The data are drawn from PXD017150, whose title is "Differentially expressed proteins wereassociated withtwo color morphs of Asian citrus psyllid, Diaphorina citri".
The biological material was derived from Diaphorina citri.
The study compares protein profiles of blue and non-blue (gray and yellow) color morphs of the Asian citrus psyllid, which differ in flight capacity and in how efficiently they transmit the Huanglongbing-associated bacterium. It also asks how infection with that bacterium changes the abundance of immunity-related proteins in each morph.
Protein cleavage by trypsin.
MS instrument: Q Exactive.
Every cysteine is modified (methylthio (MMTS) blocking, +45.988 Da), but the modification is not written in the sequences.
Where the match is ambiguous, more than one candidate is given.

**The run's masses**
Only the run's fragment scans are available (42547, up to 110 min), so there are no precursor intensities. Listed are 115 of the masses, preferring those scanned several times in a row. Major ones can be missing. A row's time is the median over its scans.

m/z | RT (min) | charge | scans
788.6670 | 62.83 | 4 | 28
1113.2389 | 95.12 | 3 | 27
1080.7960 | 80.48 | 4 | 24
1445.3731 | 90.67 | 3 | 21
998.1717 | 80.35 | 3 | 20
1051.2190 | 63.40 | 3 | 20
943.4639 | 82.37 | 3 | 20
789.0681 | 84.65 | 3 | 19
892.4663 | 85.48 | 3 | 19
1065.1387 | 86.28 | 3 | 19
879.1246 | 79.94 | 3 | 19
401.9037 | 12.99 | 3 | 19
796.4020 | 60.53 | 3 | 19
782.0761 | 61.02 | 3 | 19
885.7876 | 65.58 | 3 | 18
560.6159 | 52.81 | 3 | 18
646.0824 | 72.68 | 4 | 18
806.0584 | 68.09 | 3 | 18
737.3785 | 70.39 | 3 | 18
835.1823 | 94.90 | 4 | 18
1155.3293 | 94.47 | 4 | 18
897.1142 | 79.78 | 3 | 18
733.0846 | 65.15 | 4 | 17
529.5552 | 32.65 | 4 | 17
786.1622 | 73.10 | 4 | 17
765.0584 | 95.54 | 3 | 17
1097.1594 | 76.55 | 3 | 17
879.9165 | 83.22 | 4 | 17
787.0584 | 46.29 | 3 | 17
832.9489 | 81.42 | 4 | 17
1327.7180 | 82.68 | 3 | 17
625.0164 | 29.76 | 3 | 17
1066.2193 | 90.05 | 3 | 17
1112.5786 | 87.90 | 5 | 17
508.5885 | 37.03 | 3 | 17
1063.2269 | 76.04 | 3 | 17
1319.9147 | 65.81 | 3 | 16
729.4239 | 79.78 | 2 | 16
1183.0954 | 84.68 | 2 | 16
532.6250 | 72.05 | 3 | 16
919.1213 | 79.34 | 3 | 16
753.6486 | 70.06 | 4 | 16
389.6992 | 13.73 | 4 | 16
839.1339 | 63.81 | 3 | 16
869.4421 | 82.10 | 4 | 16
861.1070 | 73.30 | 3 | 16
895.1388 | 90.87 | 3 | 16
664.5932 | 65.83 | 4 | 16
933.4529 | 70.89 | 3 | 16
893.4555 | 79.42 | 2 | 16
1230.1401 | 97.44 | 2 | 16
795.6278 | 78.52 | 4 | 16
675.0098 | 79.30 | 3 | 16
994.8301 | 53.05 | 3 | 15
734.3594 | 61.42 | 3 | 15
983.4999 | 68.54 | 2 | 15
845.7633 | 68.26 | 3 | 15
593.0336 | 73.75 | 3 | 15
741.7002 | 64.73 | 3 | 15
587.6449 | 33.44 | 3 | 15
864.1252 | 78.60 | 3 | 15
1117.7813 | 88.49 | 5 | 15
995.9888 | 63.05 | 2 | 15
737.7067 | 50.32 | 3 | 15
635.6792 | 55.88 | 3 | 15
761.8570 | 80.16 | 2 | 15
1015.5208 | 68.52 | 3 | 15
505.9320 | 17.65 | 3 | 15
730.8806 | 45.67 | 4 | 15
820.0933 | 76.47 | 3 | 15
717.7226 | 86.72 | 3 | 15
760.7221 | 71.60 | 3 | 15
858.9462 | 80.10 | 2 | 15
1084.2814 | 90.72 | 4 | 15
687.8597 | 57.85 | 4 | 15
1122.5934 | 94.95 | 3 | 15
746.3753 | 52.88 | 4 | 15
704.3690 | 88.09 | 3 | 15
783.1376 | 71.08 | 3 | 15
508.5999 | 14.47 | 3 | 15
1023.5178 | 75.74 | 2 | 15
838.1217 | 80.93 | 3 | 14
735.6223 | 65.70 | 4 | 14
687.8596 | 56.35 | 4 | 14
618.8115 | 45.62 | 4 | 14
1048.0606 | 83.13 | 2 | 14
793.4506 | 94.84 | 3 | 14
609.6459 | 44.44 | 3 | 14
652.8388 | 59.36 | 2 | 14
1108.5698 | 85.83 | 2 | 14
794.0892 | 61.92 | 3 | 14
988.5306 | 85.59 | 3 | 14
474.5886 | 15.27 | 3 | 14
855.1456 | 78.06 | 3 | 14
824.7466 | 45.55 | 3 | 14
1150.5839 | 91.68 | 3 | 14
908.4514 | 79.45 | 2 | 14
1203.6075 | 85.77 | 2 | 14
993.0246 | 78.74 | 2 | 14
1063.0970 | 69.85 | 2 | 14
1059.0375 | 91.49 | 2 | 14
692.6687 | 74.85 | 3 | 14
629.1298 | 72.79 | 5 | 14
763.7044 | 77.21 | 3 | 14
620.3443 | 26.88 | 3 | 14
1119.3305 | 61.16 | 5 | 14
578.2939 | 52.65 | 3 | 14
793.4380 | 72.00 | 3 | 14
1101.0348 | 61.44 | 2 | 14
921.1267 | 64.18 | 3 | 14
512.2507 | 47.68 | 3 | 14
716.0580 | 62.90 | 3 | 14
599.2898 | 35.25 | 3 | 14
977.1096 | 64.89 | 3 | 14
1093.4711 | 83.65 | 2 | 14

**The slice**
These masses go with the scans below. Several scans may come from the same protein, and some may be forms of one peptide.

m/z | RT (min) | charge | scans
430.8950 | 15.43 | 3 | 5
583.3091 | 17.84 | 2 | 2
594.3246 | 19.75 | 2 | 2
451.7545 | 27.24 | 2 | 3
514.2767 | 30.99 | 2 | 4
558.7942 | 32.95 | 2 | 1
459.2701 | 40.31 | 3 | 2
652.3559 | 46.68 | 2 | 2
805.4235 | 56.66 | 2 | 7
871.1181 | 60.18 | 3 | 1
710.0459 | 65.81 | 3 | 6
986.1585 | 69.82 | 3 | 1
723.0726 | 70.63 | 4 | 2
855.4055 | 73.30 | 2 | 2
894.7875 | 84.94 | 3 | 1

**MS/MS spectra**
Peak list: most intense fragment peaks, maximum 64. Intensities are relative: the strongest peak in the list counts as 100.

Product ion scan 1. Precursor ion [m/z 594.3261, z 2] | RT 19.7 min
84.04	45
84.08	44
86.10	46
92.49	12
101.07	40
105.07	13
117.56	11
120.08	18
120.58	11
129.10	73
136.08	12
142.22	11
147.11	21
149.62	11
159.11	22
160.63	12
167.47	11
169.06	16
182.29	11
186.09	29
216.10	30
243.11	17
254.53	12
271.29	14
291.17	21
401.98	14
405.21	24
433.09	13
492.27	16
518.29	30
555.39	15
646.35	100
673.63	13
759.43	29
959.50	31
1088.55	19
Labelled peaks:
| m/z | ion |
|---|---|
| 646.35 | y7+ |
| 129.10 | y1-H2O+ |
| 86.10 | immonium L/I |
| 84.04 | immonium Q-NH3 |
| 84.08 | immonium K-NH3 |
| 101.07 | immonium Q |
| 518.29 | y5+ |
| 759.43 | y8+ |
| 405.21 | y4+ |
| 159.11 | a2+ |
| 291.17 | y3+ |
| 147.11 | y1+ |
| 492.27 | y10-H2O++ |
Potential peptides: {"VSQNLGALNSGK": 0.99}

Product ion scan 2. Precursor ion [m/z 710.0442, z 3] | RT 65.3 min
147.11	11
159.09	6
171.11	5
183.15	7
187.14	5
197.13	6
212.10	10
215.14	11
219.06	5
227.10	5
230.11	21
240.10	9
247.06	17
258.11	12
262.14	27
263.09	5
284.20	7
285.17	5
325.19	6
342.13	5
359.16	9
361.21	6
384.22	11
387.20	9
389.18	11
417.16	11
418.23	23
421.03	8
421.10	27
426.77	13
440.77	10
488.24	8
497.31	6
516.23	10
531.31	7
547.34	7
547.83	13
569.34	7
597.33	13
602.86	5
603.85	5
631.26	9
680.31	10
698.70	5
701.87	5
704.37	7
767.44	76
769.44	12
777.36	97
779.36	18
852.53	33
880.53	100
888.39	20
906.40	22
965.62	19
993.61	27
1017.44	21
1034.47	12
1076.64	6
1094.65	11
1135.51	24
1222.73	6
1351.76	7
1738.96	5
Labelled peaks:
| m/z | ion |
|---|---|
| 880.53 | b8+ |
| 777.36 | y7+ |
| 767.44 | b7+ |
| 852.53 | a8+ |
| 993.61 | b9+ |
| 262.14 | y2+ |
| 1135.51 | y10+ |
| 418.23 | y4+ |
| 906.40 | y8+ |
| 230.11 | internal TQ |
| 1017.44 | y9-NH3+ |
| 888.39 | y8-H2O+ |
| 965.62 | a9+ |
| 247.06 | internal PC |
| 547.83 | b10++ |
| 597.33 | b5+ |
| 258.11 | internal QE |
| 1034.47 | y9+ |
| 417.16 | internal PCLG |
| 384.22 | b7++ |
| 147.11 | y1+ |
| 1094.65 | b10+ |
| 389.18 | y7++ |
| 215.14 | internal LT |
| 212.10 | internal TQ-H2O |
| 680.31 | y6+ |
| 516.23 | internal PCLGV |
| 440.77 | b8++ |
| 359.16 | internal TQE |
| 387.20 | b3+ |
| 240.10 | internal QE-H2O |
| 631.26 | internal PCLGVD |
| 284.20 | internal IIG |
| 1351.76 | b12+ |
| 531.31 | y5+ |
| 704.37 | precursor-NH3+++ |
| 569.34 | a5+ |
| 1076.64 | b10-H2O+ |
| 497.31 | b9++ |
| 197.13 | internal LT-H2O |
| 361.21 | y3+ |
| 1222.73 | b11+ |
| 171.11 | internal IG |
| 219.06 | internal PC-CO |
| 263.09 | internal CL |
| 602.86 | b11-H2O++ |
| 187.14 | internal LT-CO |
| 227.10 | internal EP |
Potential peptides: {"TERPIIGILTQEPCLGVDK": 0.99}

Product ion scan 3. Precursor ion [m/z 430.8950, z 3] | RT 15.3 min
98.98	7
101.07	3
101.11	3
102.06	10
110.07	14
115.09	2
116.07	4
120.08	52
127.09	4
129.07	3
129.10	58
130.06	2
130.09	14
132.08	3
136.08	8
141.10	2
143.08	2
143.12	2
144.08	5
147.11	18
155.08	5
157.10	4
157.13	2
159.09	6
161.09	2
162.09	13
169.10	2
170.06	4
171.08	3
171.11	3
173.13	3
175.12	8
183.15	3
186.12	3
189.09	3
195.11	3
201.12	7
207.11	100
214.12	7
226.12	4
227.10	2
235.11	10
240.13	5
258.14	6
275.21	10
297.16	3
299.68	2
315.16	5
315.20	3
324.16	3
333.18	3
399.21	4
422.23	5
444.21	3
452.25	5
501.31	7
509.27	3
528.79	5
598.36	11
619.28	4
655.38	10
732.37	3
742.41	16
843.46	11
Labelled peaks:
| m/z | ion |
|---|---|
| 207.11 | a2+ |
| 129.10 | y1-H2O+ |
| 120.08 | immonium F |
| 147.11 | y1+ |
| 742.41 | y7+ |
| 130.09 | y1-NH3+ |
| 598.36 | y5+ |
| 843.46 | y8+ |
| 655.38 | y6+ |
| 102.06 | immonium E |
| 235.11 | b2+ |
| 275.21 | y2+ |
| 214.12 | internal GGV |
| 501.31 | y4+ |
| 201.12 | internal VT |
| 258.14 | internal EK |
| 315.16 | internal GGVT |
| 240.13 | internal EK-H2O |
| 452.25 | internal PPEK |
| 422.23 | y8++ |
| 528.79 | y11++ |
| 155.08 | internal GP |
| 127.09 | internal GP-CO |
| 157.10 | internal GV |
| 101.11 | immonium K |
| 171.08 | internal TS-H2O |
| 195.11 | internal PP |
| 173.13 | internal VT-CO |
| 324.16 | internal PPE |
| 189.09 | internal TS |
| 161.09 | internal TS-CO |
| 299.68 | y5++ |
| 227.10 | internal PE |
Potential peptides: {"SFGGVTSGPPEKK": 0.99}

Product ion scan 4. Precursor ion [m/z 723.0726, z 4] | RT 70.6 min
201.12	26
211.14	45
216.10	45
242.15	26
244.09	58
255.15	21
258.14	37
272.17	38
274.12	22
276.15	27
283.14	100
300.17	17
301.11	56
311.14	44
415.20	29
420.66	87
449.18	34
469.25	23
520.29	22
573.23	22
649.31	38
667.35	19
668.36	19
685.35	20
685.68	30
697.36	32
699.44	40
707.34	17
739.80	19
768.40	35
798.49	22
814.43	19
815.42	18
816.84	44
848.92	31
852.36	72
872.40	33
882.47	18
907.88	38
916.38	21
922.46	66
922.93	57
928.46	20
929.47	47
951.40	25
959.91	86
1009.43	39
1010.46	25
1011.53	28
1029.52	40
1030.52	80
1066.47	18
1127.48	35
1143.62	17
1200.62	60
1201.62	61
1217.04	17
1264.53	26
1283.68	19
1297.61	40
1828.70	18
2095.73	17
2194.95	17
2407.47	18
Labelled peaks:
| m/z | ion |
|---|---|
| 283.14 | a2+ |
| 959.91 | y17++ |
| 852.36 | y15++ |
| 216.10 | internal ASG |
| 816.84 | y14++ |
| 311.14 | b2+ |
| 1009.43 | y18++ |
| 907.88 | y16-NH3++ |
| 258.14 | y2-H2O+ |
| 1127.48 | y9+ |
| 449.18 | internal FDW |
| 872.40 | b6+ |
| 415.20 | internal DWL |
| 276.15 | y2+ |
| 1264.53 | y10+ |
| 951.40 | y17-NH3++ |
| 573.23 | b4+ |
| 916.38 | y16++ |
Potential peptides: {"YFFDWLVSQASGSHHSFETEEEEK": 0.90}

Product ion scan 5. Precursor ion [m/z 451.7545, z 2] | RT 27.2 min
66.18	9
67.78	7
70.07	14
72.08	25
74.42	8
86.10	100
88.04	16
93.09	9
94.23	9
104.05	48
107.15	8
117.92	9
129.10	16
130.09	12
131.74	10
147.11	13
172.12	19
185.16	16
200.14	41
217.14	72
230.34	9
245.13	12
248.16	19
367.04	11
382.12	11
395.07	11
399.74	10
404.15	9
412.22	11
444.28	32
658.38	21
Labelled peaks:
| m/z | ion |
|---|---|
| 86.10 | immonium L/I |
| 217.14 | a2+ |
| 104.05 | immonium M |
| 444.28 | y4+ |
| 72.08 | immonium V |
| 658.38 | y6+ |
| 248.16 | y2+ |
| 88.04 | immonium D |
| 129.10 | y1-H2O+ |
| 70.07 | immonium P |
| 147.11 | y1+ |
| 130.09 | y1-NH3+ |
| 245.13 | b2+ |
Potential peptides: {"MLVDPVTK": 0.95}

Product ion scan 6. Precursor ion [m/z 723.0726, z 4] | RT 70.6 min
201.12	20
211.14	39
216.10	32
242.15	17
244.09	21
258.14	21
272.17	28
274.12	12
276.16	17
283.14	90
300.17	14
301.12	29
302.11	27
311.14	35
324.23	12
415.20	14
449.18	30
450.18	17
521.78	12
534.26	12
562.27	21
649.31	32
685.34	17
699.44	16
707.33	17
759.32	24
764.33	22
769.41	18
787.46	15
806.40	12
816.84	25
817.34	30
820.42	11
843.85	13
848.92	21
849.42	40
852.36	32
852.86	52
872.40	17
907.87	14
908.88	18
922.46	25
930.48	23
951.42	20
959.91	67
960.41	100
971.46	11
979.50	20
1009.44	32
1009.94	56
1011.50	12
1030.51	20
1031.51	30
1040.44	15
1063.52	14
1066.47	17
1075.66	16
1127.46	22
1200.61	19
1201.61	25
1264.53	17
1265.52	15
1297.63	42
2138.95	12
Same precursor as scan 4 and at about the same time. Recurring here: scan 4's b2+, b6+, y2+, y10+, y14++, y15++, y17++ and y18++.
Labelled peaks:
| m/z | ion |
|---|---|
| 960.41 | y17++ M+1 |
| 283.14 | a2+ |
| 959.91 | y17++ |
| 1009.94 | y18++ M+1 |
| 852.86 | y15++ M+1 |
| 311.14 | b2+ |
| 852.36 | y15++ |
| 216.10 | internal ASG |
| 1009.44 | y18++ |
| 817.34 | y14++ M+1 |
| 449.18 | internal FDW |
| 816.84 | y14++ |
| 759.32 | b5+ |
| 764.33 | y6+ |
| 258.14 | y2-H2O+ |
| 872.40 | b6+ |
| 1264.53 | y10+ |
| 276.16 | y2+ |
| 1040.44 | y8+ |
| 907.87 | y16-NH3++ |
| 843.85 | y15-NH3++ |
| 971.46 | b7+ |
Potential peptides: {"YFFDWLVSQASGSHHSFETEEEEK": 0.90}

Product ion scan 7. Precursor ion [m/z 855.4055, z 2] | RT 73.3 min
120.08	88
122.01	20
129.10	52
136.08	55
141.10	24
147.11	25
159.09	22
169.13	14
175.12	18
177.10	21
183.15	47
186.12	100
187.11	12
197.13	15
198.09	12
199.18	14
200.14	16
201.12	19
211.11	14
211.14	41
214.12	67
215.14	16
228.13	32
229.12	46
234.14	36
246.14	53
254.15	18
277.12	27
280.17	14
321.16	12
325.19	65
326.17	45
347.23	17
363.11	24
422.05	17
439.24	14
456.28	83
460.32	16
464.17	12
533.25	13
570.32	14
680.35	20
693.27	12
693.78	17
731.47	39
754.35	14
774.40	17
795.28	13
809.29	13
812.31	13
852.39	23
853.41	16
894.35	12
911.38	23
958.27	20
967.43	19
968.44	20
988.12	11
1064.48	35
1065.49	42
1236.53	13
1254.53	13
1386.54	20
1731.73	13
Labelled peaks:
| m/z | ion |
|---|---|
| 186.12 | a2+ |
| 120.08 | immonium F |
| 456.28 | y4+ |
| 214.12 | b2+ |
| 325.19 | internal NPL |
| 246.14 | y2+ |
| 229.12 | y2-NH3+ |
| 228.13 | y2-H2O+ |
| 363.11 | b3+ |
| 911.38 | b9+ |
| 570.32 | y5+ |
| 812.31 | b8+ |
| 795.28 | b8-NH3+ |
| 1254.53 | b12+ |
| 1236.53 | b12-H2O+ |
| 464.17 | b4+ |
| 894.35 | b9-NH3+ |
Potential peptides: {"NVCTSGGFVQTNPLNL": 0.99}

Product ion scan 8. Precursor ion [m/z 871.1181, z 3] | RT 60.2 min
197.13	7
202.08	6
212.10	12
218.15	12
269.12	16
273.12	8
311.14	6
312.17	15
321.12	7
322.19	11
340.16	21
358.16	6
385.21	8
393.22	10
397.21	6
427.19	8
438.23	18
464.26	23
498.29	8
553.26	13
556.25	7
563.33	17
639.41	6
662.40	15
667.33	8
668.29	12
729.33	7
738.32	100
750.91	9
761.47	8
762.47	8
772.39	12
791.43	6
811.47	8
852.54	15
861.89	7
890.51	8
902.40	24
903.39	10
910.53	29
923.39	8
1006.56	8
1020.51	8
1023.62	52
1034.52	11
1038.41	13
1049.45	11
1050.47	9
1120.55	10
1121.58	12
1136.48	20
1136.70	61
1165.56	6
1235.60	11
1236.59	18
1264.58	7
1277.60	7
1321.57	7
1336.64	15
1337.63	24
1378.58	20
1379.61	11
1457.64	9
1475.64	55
Labelled peaks:
| m/z | ion |
|---|---|
| 738.32 | y15++ |
| 1136.70 | b11+ |
| 1475.64 | y15+ |
| 1023.62 | b10+ |
| 910.53 | b9+ |
| 902.40 | y8+ |
| 340.16 | internal PGGGA |
| 1136.48 | y10+ |
| 1378.58 | y14+ |
| 438.23 | y4+ |
| 269.12 | internal PGGG |
| 553.26 | y5+ |
| 218.15 | y2+ |
| 212.10 | internal PGG |
| 668.29 | y6+ |
| 1049.45 | y9+ |
| 1457.64 | y15-H2O+ |
| 273.12 | internal GGAS |
| 427.19 | internal PGGGAS |
| 811.47 | b8+ |
| 385.21 | internal N(deam)GVL |
| 1321.57 | y13+ |
| 729.33 | y15-H2O++ |
| 639.41 | b6+ |
| 311.14 | internal FY |
Potential peptides: {"KILGQVN(deam)GVLIPGGGASFYADDGYAK": 0.95}

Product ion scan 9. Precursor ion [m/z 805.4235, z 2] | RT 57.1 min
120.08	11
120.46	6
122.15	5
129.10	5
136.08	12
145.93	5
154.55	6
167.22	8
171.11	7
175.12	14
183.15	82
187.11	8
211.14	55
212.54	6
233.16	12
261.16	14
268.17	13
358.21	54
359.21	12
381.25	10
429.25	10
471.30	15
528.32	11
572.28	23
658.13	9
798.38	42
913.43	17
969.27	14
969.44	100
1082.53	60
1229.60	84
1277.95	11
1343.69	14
Labelled peaks:
| m/z | ion |
|---|---|
| 969.44 | y8+ |
| 1229.60 | y10+ |
| 183.15 | internal PI-CO |
| 1082.53 | y9+ |
| 211.14 | internal PI |
| 358.21 | internal PIF |
| 798.38 | y6+ |
| 572.28 | y4+ |
| 471.30 | internal PIFI |
| 261.16 | internal IF |
| 175.12 | y1+ |
| 268.17 | b3+ |
| 233.16 | internal IF-CO |
| 136.08 | immonium Y |
| 528.32 | b5+ |
| 120.08 | immonium F |
| 381.25 | b4+ |
| 429.25 | internal APIF |
| 171.11 | b2+ |
Potential peptides: {"VAPIFIGNPEAYYR": 0.99}

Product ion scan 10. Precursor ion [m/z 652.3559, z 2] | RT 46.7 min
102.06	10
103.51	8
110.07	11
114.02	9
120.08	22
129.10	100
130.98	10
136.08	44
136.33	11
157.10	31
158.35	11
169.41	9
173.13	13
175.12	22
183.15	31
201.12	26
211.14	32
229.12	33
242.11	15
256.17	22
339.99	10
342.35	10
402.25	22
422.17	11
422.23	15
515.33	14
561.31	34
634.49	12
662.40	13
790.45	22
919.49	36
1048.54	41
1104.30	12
Labelled peaks:
| m/z | ion |
|---|---|
| 129.10 | a2+ |
| 1048.54 | y8+ |
| 919.49 | y7+ |
| 229.12 | internal VE |
| 157.10 | b2+ |
| 201.12 | internal VE-CO |
| 790.45 | y6+ |
| 256.17 | b3+ |
| 120.08 | immonium F |
| 175.12 | y1+ |
| 402.25 | y3+ |
| 515.33 | y4+ |
| 662.40 | y5+ |
| 102.06 | immonium E |
Potential peptides: {"GVVEEQFLLNR": 0.99}

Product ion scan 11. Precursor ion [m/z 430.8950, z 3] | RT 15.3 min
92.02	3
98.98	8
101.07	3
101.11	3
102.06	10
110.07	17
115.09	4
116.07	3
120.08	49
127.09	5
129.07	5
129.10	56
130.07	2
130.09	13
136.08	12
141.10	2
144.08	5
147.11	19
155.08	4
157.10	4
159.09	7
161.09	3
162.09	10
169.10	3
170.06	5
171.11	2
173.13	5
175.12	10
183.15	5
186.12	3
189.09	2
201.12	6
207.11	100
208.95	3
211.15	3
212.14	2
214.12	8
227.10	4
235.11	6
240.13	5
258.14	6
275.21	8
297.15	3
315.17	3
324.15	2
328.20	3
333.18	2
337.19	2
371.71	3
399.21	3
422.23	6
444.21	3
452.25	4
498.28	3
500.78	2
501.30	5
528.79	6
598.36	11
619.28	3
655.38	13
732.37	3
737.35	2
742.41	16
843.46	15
Same precursor as scan 3 and at about the same time. Shared peaks include that scan's y2+, y4+, y5+, y6+, y7+, y8+, y8++ and y11++.
Labelled peaks:
| m/z | ion |
|---|---|
| 207.11 | a2+ |
| 129.10 | y1-H2O+ |
| 120.08 | immonium F |
| 147.11 | y1+ |
| 742.41 | y7+ |
| 843.46 | y8+ |
| 130.09 | y1-NH3+ |
| 655.38 | y6+ |
| 598.36 | y5+ |
| 102.06 | immonium E |
| 275.21 | y2+ |
| 214.12 | internal GGV |
| 201.12 | internal VT |
| 422.23 | y8++ |
| 528.79 | y11++ |
| 258.14 | internal EK |
| 235.11 | b2+ |
| 501.30 | y4+ |
| 240.13 | internal EK-H2O |
| 127.09 | internal GP-CO |
| 173.13 | internal VT-CO |
| 155.08 | internal GP |
| 227.10 | internal PE |
| 452.25 | internal PPEK |
| 157.10 | internal GV |
| 315.17 | internal GGVT |
| 161.09 | internal TS-CO |
| 101.11 | immonium K |
| 371.71 | y7++ |
| 324.15 | internal PPE |
| 189.09 | internal TS |
Potential peptides: {"SFGGVTSGPPEKK": 0.99}

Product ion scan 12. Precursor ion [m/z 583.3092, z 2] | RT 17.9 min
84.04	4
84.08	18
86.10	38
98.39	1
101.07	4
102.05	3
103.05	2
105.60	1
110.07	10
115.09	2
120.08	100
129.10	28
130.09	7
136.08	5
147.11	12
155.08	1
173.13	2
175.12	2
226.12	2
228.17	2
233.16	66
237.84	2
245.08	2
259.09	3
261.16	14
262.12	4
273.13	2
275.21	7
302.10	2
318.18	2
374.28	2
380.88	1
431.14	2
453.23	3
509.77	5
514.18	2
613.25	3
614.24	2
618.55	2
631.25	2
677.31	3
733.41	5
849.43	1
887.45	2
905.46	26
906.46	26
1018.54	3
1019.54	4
Labelled peaks:
| m/z | ion |
|---|---|
| 120.08 | immonium F |
| 233.16 | a2+ |
| 86.10 | immonium L/I |
| 129.10 | y1-H2O+ |
| 906.46 | y8+ M+1 |
| 905.46 | y8+ |
| 84.08 | immonium K-NH3 |
| 261.16 | b2+ |
| 147.11 | y1+ |
| 275.21 | y2+ |
| 130.09 | y1-NH3+ |
| 733.41 | y6+ |
| 509.77 | y9++ |
| 84.04 | immonium E-H2O |
| 1019.54 | y9+ M+1 |
| 1018.54 | y9+ |
| 259.09 | internal EE |
| 453.23 | y8++ |
| 102.05 | immonium E |
| 374.28 | y3+ |
| 228.17 | internal VK |
| 431.14 | internal GDEE |
| 318.18 | b3+ |
| 887.45 | y8-H2O+ |
| 245.08 | internal DE |
| 302.10 | internal GDE |
Potential peptides: {"FLGDEETVKK": 0.99}

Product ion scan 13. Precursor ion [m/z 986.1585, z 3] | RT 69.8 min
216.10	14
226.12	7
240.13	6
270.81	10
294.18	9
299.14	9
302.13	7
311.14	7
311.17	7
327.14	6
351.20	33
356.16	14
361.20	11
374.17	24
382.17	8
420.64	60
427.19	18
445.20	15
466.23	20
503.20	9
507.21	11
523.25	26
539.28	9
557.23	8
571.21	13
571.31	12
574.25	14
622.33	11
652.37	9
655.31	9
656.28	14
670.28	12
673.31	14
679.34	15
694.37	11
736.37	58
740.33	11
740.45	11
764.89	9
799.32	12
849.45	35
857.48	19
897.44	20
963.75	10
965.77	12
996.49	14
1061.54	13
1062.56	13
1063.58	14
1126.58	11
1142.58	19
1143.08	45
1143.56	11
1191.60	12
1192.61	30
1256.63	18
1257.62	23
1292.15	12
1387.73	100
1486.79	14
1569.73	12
Labelled peaks:
| m/z | ion |
|---|---|
| 1387.73 | y14+ |
| 736.37 | y8+ |
| 1143.08 | y21++ M+1 |
| 849.45 | y9+ |
| 351.20 | y3+ |
| 523.25 | y5+ |
| 374.17 | b4+ |
| 466.23 | y4+ |
| 1142.58 | y21++ |
| 857.48 | y17++ |
| 427.19 | b5-H2O+ |
| 1256.63 | y23++ |
| 445.20 | b5+ |
| 679.34 | y7+ |
| 216.10 | internal NT |
| 574.25 | b6+ |
| 673.31 | b7+ |
| 1486.79 | y15+ |
| 656.28 | b7-NH3+ |
| 356.16 | b4-H2O+ |
| 1062.56 | y11+ |
| 1191.60 | y12+ |
| 1569.73 | b14+ |
| 1292.15 | y24++ |
| 507.21 | internal YEDV |
| 694.37 | y14++ |
| 652.37 | internal PVENVL |
| 655.31 | b7-H2O+ |
| 299.14 | internal YY-CO |
| 539.28 | internal PVENV |
| 294.18 | y2+ |
| 557.23 | b6-NH3+ |
| 327.14 | internal YY |
Potential peptides: {"ASNTAEVYYEDVKVPVENVLGGVGN(deam)GFK": 0.99}

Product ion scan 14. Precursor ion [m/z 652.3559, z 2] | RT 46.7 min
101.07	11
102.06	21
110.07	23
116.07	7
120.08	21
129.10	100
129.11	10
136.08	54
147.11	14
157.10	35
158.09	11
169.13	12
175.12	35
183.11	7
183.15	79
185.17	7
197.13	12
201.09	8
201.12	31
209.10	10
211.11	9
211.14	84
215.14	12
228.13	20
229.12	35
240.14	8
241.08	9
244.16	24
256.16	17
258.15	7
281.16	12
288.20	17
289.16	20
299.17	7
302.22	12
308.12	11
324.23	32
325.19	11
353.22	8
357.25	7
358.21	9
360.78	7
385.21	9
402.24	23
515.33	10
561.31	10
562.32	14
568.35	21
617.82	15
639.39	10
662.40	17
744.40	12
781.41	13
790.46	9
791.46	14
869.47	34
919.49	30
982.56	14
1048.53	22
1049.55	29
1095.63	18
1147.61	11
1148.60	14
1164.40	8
Same precursor as scan 10 and at about the same time. Recurring here: scan 10's b3+, y1+, y3+, y4+, y5+, y6+, y7+ and y8+.
Labelled peaks:
| m/z | ion |
|---|---|
| 129.10 | a2+ |
| 157.10 | b2+ |
| 175.12 | y1+ |
| 919.49 | y7+ |
| 402.24 | y3+ |
| 1048.53 | y8+ |
| 102.06 | immonium E |
| 120.08 | immonium F |
| 289.16 | y2+ |
| 256.16 | b3+ |
| 662.40 | y5+ |
| 1148.60 | y9+ M+1 |
| 1147.61 | y9+ |
| 101.07 | immonium Q |
| 158.09 | y1-NH3+ |
| 515.33 | y4+ |
| 385.21 | b4+ |
| 790.46 | y6+ |
Potential peptides: {"GVVEEQFLLNR": 0.99}

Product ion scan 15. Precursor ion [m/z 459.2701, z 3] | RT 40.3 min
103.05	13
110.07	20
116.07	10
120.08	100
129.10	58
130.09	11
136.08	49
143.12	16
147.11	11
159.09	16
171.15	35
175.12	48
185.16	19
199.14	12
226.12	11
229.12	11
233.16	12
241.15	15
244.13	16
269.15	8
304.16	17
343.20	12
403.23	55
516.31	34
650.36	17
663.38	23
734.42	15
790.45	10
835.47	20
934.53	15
Labelled peaks:
| m/z | ion |
|---|---|
| 120.08 | immonium F |
| 403.23 | y3+ |
| 175.12 | y1+ |
| 171.15 | a2+ |
| 516.31 | y4+ |
| 663.38 | y5+ |
| 835.47 | y7+ |
| 304.16 | y2+ |
| 244.13 | internal DK |
| 934.53 | y8+ |
| 734.42 | y6+ |
| 343.20 | internal VDK |
| 199.14 | b2+ |
| 229.12 | internal VE |
Potential peptides: {"VVDKVTAFIVER": 0.99}

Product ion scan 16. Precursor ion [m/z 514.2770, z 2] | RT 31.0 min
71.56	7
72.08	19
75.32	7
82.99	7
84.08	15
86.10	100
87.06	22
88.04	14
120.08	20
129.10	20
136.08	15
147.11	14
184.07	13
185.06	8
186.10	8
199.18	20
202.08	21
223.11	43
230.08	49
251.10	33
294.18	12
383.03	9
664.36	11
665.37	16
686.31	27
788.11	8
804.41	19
Labelled peaks:
| m/z | ion |
|---|---|
| 86.10 | immonium L/I |
| 223.11 | a2+ |
| 251.10 | b2+ |
| 129.10 | y1-H2O+ |
| 72.08 | immonium V |
| 136.08 | immonium Y |
| 84.08 | immonium K-NH3 |
| 147.11 | y1+ |
| 664.36 | y6+ |
Potential peptides: {"SYIPASYVK": 0.55}

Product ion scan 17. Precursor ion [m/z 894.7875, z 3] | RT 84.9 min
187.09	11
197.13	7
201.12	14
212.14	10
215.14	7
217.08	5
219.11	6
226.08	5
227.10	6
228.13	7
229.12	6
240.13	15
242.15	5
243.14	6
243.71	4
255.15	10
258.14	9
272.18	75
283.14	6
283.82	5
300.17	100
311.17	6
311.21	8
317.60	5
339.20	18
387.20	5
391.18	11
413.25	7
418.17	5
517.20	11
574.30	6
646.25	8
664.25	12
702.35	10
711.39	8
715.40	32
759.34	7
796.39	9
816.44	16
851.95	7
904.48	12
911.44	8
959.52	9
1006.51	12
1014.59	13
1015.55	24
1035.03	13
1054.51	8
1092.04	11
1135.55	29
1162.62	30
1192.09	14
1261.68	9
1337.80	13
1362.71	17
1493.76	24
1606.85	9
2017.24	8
Labelled peaks: no assignments
Potential peptides: unknown

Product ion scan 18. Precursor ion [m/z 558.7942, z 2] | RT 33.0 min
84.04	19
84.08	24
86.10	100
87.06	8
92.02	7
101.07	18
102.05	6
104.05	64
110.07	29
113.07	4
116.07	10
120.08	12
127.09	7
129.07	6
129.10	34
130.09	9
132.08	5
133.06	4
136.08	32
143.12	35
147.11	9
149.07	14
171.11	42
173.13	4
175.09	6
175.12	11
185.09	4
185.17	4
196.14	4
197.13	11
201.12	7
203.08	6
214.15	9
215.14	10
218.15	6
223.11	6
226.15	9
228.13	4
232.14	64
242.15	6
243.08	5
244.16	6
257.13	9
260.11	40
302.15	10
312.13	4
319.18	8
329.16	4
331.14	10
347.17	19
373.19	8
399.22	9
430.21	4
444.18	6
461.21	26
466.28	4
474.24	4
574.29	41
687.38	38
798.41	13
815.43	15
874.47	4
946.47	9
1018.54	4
Labelled peaks:
| m/z | ion |
|---|---|
| 86.10 | immonium L/I |
| 104.05 | immonium M |
| 232.14 | y2+ |
| 171.11 | b2+ |
| 574.29 | y5+ |
| 260.11 | internal MQ |
| 687.38 | y6+ |
| 143.12 | a2+ |
| 461.21 | y4+ |
| 84.04 | immonium Q-NH3 |
| 347.17 | y3+ |
| 101.07 | immonium Q |
| 815.43 | y7+ |
| 798.41 | y7-NH3+ |
| 175.12 | y1+ |
| 331.14 | internal AMQ |
| 302.15 | b3+ |
| 946.47 | y8+ |
| 214.15 | internal QI-CO |
| 87.06 | immonium N |
| 373.19 | internal MQI |
| 175.09 | internal AM-CO |
| 203.08 | internal AM |
| 242.15 | internal QI |
| 444.18 | y4-NH3+ |
| 228.13 | internal LN |
| 430.21 | b4+ |
| 329.16 | y3-H2O+ |
Potential peptides: {"VAMQILNN(deam)GR": 0.99}

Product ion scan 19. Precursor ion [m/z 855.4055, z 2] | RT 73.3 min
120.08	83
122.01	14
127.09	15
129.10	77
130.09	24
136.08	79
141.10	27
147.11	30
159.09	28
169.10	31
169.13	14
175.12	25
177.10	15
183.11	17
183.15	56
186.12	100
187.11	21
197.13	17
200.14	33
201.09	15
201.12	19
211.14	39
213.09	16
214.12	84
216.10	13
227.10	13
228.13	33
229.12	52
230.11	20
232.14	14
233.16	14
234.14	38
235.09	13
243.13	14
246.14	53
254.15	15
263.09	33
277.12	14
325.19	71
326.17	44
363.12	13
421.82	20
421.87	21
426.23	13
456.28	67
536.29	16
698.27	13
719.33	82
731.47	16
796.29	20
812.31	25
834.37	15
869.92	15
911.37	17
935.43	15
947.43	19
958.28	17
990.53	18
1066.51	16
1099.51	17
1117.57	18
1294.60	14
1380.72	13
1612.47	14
The same precursor as scan 7 and at about the same time. The peaks in common include scan 7's b2+, b3+, b8+, b9+, y2+ and y4+.
Labelled peaks:
| m/z | ion |
|---|---|
| 186.12 | a2+ |
| 214.12 | b2+ |
| 120.08 | immonium F |
| 325.19 | internal NPL |
| 456.28 | y4+ |
| 246.14 | y2+ |
| 229.12 | y2-NH3+ |
| 228.13 | y2-H2O+ |
| 812.31 | b8+ |
| 911.37 | b9+ |
| 363.12 | b3+ |
Potential peptides: {"NVCTSGGFVQTNPLNL": 0.90}

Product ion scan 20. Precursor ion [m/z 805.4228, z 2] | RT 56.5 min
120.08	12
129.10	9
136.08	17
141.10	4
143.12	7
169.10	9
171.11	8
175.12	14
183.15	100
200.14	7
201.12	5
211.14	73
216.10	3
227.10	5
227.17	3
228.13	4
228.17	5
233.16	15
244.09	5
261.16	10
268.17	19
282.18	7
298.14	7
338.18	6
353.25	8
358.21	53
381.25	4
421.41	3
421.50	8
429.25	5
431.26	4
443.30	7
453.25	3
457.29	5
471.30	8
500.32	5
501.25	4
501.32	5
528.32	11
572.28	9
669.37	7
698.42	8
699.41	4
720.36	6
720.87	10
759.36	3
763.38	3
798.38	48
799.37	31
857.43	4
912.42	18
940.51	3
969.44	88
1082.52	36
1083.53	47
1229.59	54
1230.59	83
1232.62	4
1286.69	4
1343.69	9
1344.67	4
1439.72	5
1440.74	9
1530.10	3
The same precursor as scan 9. The peaks in common include that scan's b4+, b5+, y1+, y4+, y6+, y8+, y9+ and y10+.
Labelled peaks:
| m/z | ion |
|---|---|
| 969.44 | y8+ |
| 1229.59 | y10+ |
| 358.21 | internal PIF |
| 798.38 | y6+ |
| 1083.53 | y9+ M+1 |
| 1082.52 | y9+ |
| 268.17 | b3+ |
| 912.42 | y7+ |
| 136.08 | immonium Y |
| 175.12 | y1+ |
| 120.08 | immonium F |
| 528.32 | b5+ |
| 572.28 | y4+ |
| 471.30 | internal PIFI |
| 171.11 | b2+ |
| 698.42 | b7+ |
| 353.25 | a4+ |
| 143.12 | a2+ |
| 282.18 | internal API |
| 298.14 | internal PEA |
| 338.18 | y2+ |
| 720.36 | y12++ |
| 429.25 | internal APIF |
| 500.32 | a5+ |
| 1439.72 | y12+ |
| 501.25 | y3+ |
| 381.25 | b4+ |
| 431.26 | internal IFIG |
Potential peptides: {"VAPIFIGNPEAYYR": 0.99}

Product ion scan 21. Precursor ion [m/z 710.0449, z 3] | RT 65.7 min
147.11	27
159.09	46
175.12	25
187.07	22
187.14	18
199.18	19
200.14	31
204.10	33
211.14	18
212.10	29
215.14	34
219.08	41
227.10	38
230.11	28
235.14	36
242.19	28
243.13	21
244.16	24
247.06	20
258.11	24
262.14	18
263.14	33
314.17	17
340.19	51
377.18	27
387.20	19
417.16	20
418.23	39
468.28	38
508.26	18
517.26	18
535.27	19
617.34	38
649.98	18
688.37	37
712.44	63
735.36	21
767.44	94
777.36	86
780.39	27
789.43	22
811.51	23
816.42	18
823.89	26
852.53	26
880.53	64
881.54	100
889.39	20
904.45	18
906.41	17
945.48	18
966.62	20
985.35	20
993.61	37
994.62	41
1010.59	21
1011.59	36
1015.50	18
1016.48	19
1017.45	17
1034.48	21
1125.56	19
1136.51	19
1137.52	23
Same precursor as scan 2 and at about the same time. Recurring here: scan 2's b7+, b8+, b9+, y1+, y2+, y4+, y7+ and y8+.
Labelled peaks:
| m/z | ion |
|---|---|
| 767.44 | b7+ |
| 777.36 | y7+ |
| 880.53 | b8+ |
| 994.62 | b9+ M+1 |
| 418.23 | y4+ |
| 993.61 | b9+ |
| 147.11 | y1+ |
| 852.53 | a8+ |
| 417.16 | internal PCLG |
| 387.20 | b3+ |
| 262.14 | y2+ |
| 906.41 | y8+ |
| 1017.45 | y9-NH3+ |
Potential peptides: {"TERPIIGILTQEPCLGVDK": 0.99}

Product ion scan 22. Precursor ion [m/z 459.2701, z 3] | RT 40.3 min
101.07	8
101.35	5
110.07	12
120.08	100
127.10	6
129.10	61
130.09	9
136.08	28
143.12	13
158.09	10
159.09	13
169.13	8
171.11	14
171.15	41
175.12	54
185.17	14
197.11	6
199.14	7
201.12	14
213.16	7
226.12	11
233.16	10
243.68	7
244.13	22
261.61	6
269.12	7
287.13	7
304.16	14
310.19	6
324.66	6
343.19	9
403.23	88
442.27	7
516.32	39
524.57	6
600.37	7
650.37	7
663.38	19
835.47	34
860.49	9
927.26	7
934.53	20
Same precursor as scan 15 and at about the same time. Recurring here: scan 15's b2+, y1+, y2+, y3+, y4+, y5+, y7+ and y8+.
Labelled peaks:
| m/z | ion |
|---|---|
| 120.08 | immonium F |
| 403.23 | y3+ |
| 175.12 | y1+ |
| 171.15 | a2+ |
| 516.32 | y4+ |
| 835.47 | y7+ |
| 244.13 | internal DK |
| 934.53 | y8+ |
| 663.38 | y5+ |
| 201.12 | internal VT |
| 304.16 | y2+ |
| 185.17 | internal IV-CO |
| 158.09 | y1-NH3+ |
| 343.19 | internal VDK |
| 860.49 | b8+ |
| 287.13 | y2-NH3+ |
| 442.27 | b4+ |
| 199.14 | b2+ |
| 213.16 | internal IV |
Potential peptides: {"VVDKVTAFIVER": 0.99}

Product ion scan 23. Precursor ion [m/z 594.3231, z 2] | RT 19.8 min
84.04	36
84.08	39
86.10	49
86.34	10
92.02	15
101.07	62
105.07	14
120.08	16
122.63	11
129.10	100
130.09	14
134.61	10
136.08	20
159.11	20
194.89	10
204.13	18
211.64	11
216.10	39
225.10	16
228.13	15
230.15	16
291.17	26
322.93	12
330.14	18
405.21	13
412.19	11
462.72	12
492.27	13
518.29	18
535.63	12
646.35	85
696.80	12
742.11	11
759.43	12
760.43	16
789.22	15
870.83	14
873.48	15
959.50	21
The same precursor as scan 1 and at about the same time. The peaks in common include that scan's y3+, y4+, y5+, y7+ and y8+.
Labelled peaks:
| m/z | ion |
|---|---|
| 129.10 | y1-H2O+ |
| 646.35 | y7+ |
| 101.07 | immonium Q |
| 86.10 | immonium L/I |
| 84.08 | immonium K-NH3 |
| 84.04 | immonium Q-NH3 |
| 291.17 | y3+ |
| 159.11 | a2+ |
| 330.14 | internal SQN |
| 518.29 | y5+ |
| 204.13 | y2+ |
| 873.48 | y9+ |
| 130.09 | y1-NH3+ |
| 492.27 | y10-H2O++ |
| 405.21 | y4+ |
| 759.43 | y8+ |
| 412.19 | b4-NH3+ |
Potential peptides: {"VSQNLGALNSGK": 0.99}

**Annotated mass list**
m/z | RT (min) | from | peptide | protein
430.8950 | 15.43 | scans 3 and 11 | SFGGVTSGPPEKK | Very long-chain specific acyl-CoA dehydrogenase, mitochondrial (A0A3Q0J3I1)
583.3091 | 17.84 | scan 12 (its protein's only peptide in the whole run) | FLGDEETVKK | phosphoglycerate mutase (2,3-diphosphoglycerate-dependent) (A0A3Q0IUE3) (rests on one peptide)
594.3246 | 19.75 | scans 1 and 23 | VSQNLGALNSGK | Very long-chain specific acyl-CoA dehydrogenase, mitochondrial (A0A3Q0J3I1)
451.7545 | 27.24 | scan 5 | MLVDPVTK | Very long-chain specific acyl-CoA dehydrogenase, mitochondrial (A0A3Q0J3I1)
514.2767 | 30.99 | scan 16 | SYIPASYVK (uncertain) | folate gamma-glutamyl hydrolase (A0A3Q0ILW1), if the peptide is right
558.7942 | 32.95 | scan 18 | VAMQILNN(deam)GR | Very long-chain specific acyl-CoA dehydrogenase, mitochondrial (A0A3Q0J3I1)
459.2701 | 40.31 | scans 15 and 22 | VVDKVTAFIVER | Very long-chain specific acyl-CoA dehydrogenase, mitochondrial (A0A3Q0J3I1)
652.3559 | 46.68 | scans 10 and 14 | GVVEEQFLLNR | Very long-chain specific acyl-CoA dehydrogenase, mitochondrial (A0A3Q0J3I1)
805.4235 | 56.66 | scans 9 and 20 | VAPIFIGNPEAYYR | folate gamma-glutamyl hydrolase (A0A3Q0ILW1)
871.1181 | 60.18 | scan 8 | KILGQVN(deam)GVLIPGGGASFYADDGYAK | folate gamma-glutamyl hydrolase (A0A3Q0ILW1)
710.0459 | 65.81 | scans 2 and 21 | TERPIIGILTQEPCLGVDK | folate gamma-glutamyl hydrolase (A0A3Q0ILW1)
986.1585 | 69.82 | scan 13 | ASNTAEVYYEDVKVPVENVLGGVGN(deam)GFK | Very long-chain specific acyl-CoA dehydrogenase, mitochondrial (A0A3Q0J3I1)
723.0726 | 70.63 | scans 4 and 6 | YFFDWLVSQASGSHHSFETEEEEK | folate gamma-glutamyl hydrolase (A0A3Q0ILW1)
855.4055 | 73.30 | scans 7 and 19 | NVCTSGGFVQTNPLNL | Very long-chain specific acyl-CoA dehydrogenase, mitochondrial (A0A3Q0J3I1)
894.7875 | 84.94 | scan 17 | no label | -

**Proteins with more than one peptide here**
- Scans 1, 3, 5, 7, 10, 11, 13, 14, 15, 18, 19, 22 and 23: 8 peptides of Very long-chain specific acyl-CoA dehydrogenase, mitochondrial (LOC103511783, A0A3Q0J3I1). These scans cover residues 83-90, 254-278, 283-320, 531-541, 588-599 and 613-628 of its 628 residues.
- Scans 2, 4, 6, 8, 9, 20 and 21: 4 peptides of folate gamma-glutamyl hydrolase (LOC103506392, A0A3Q0ILW1). These scans cover residues 4-22, 46-85 and 247-270 of its 299 residues. Scan 16 may belong here too.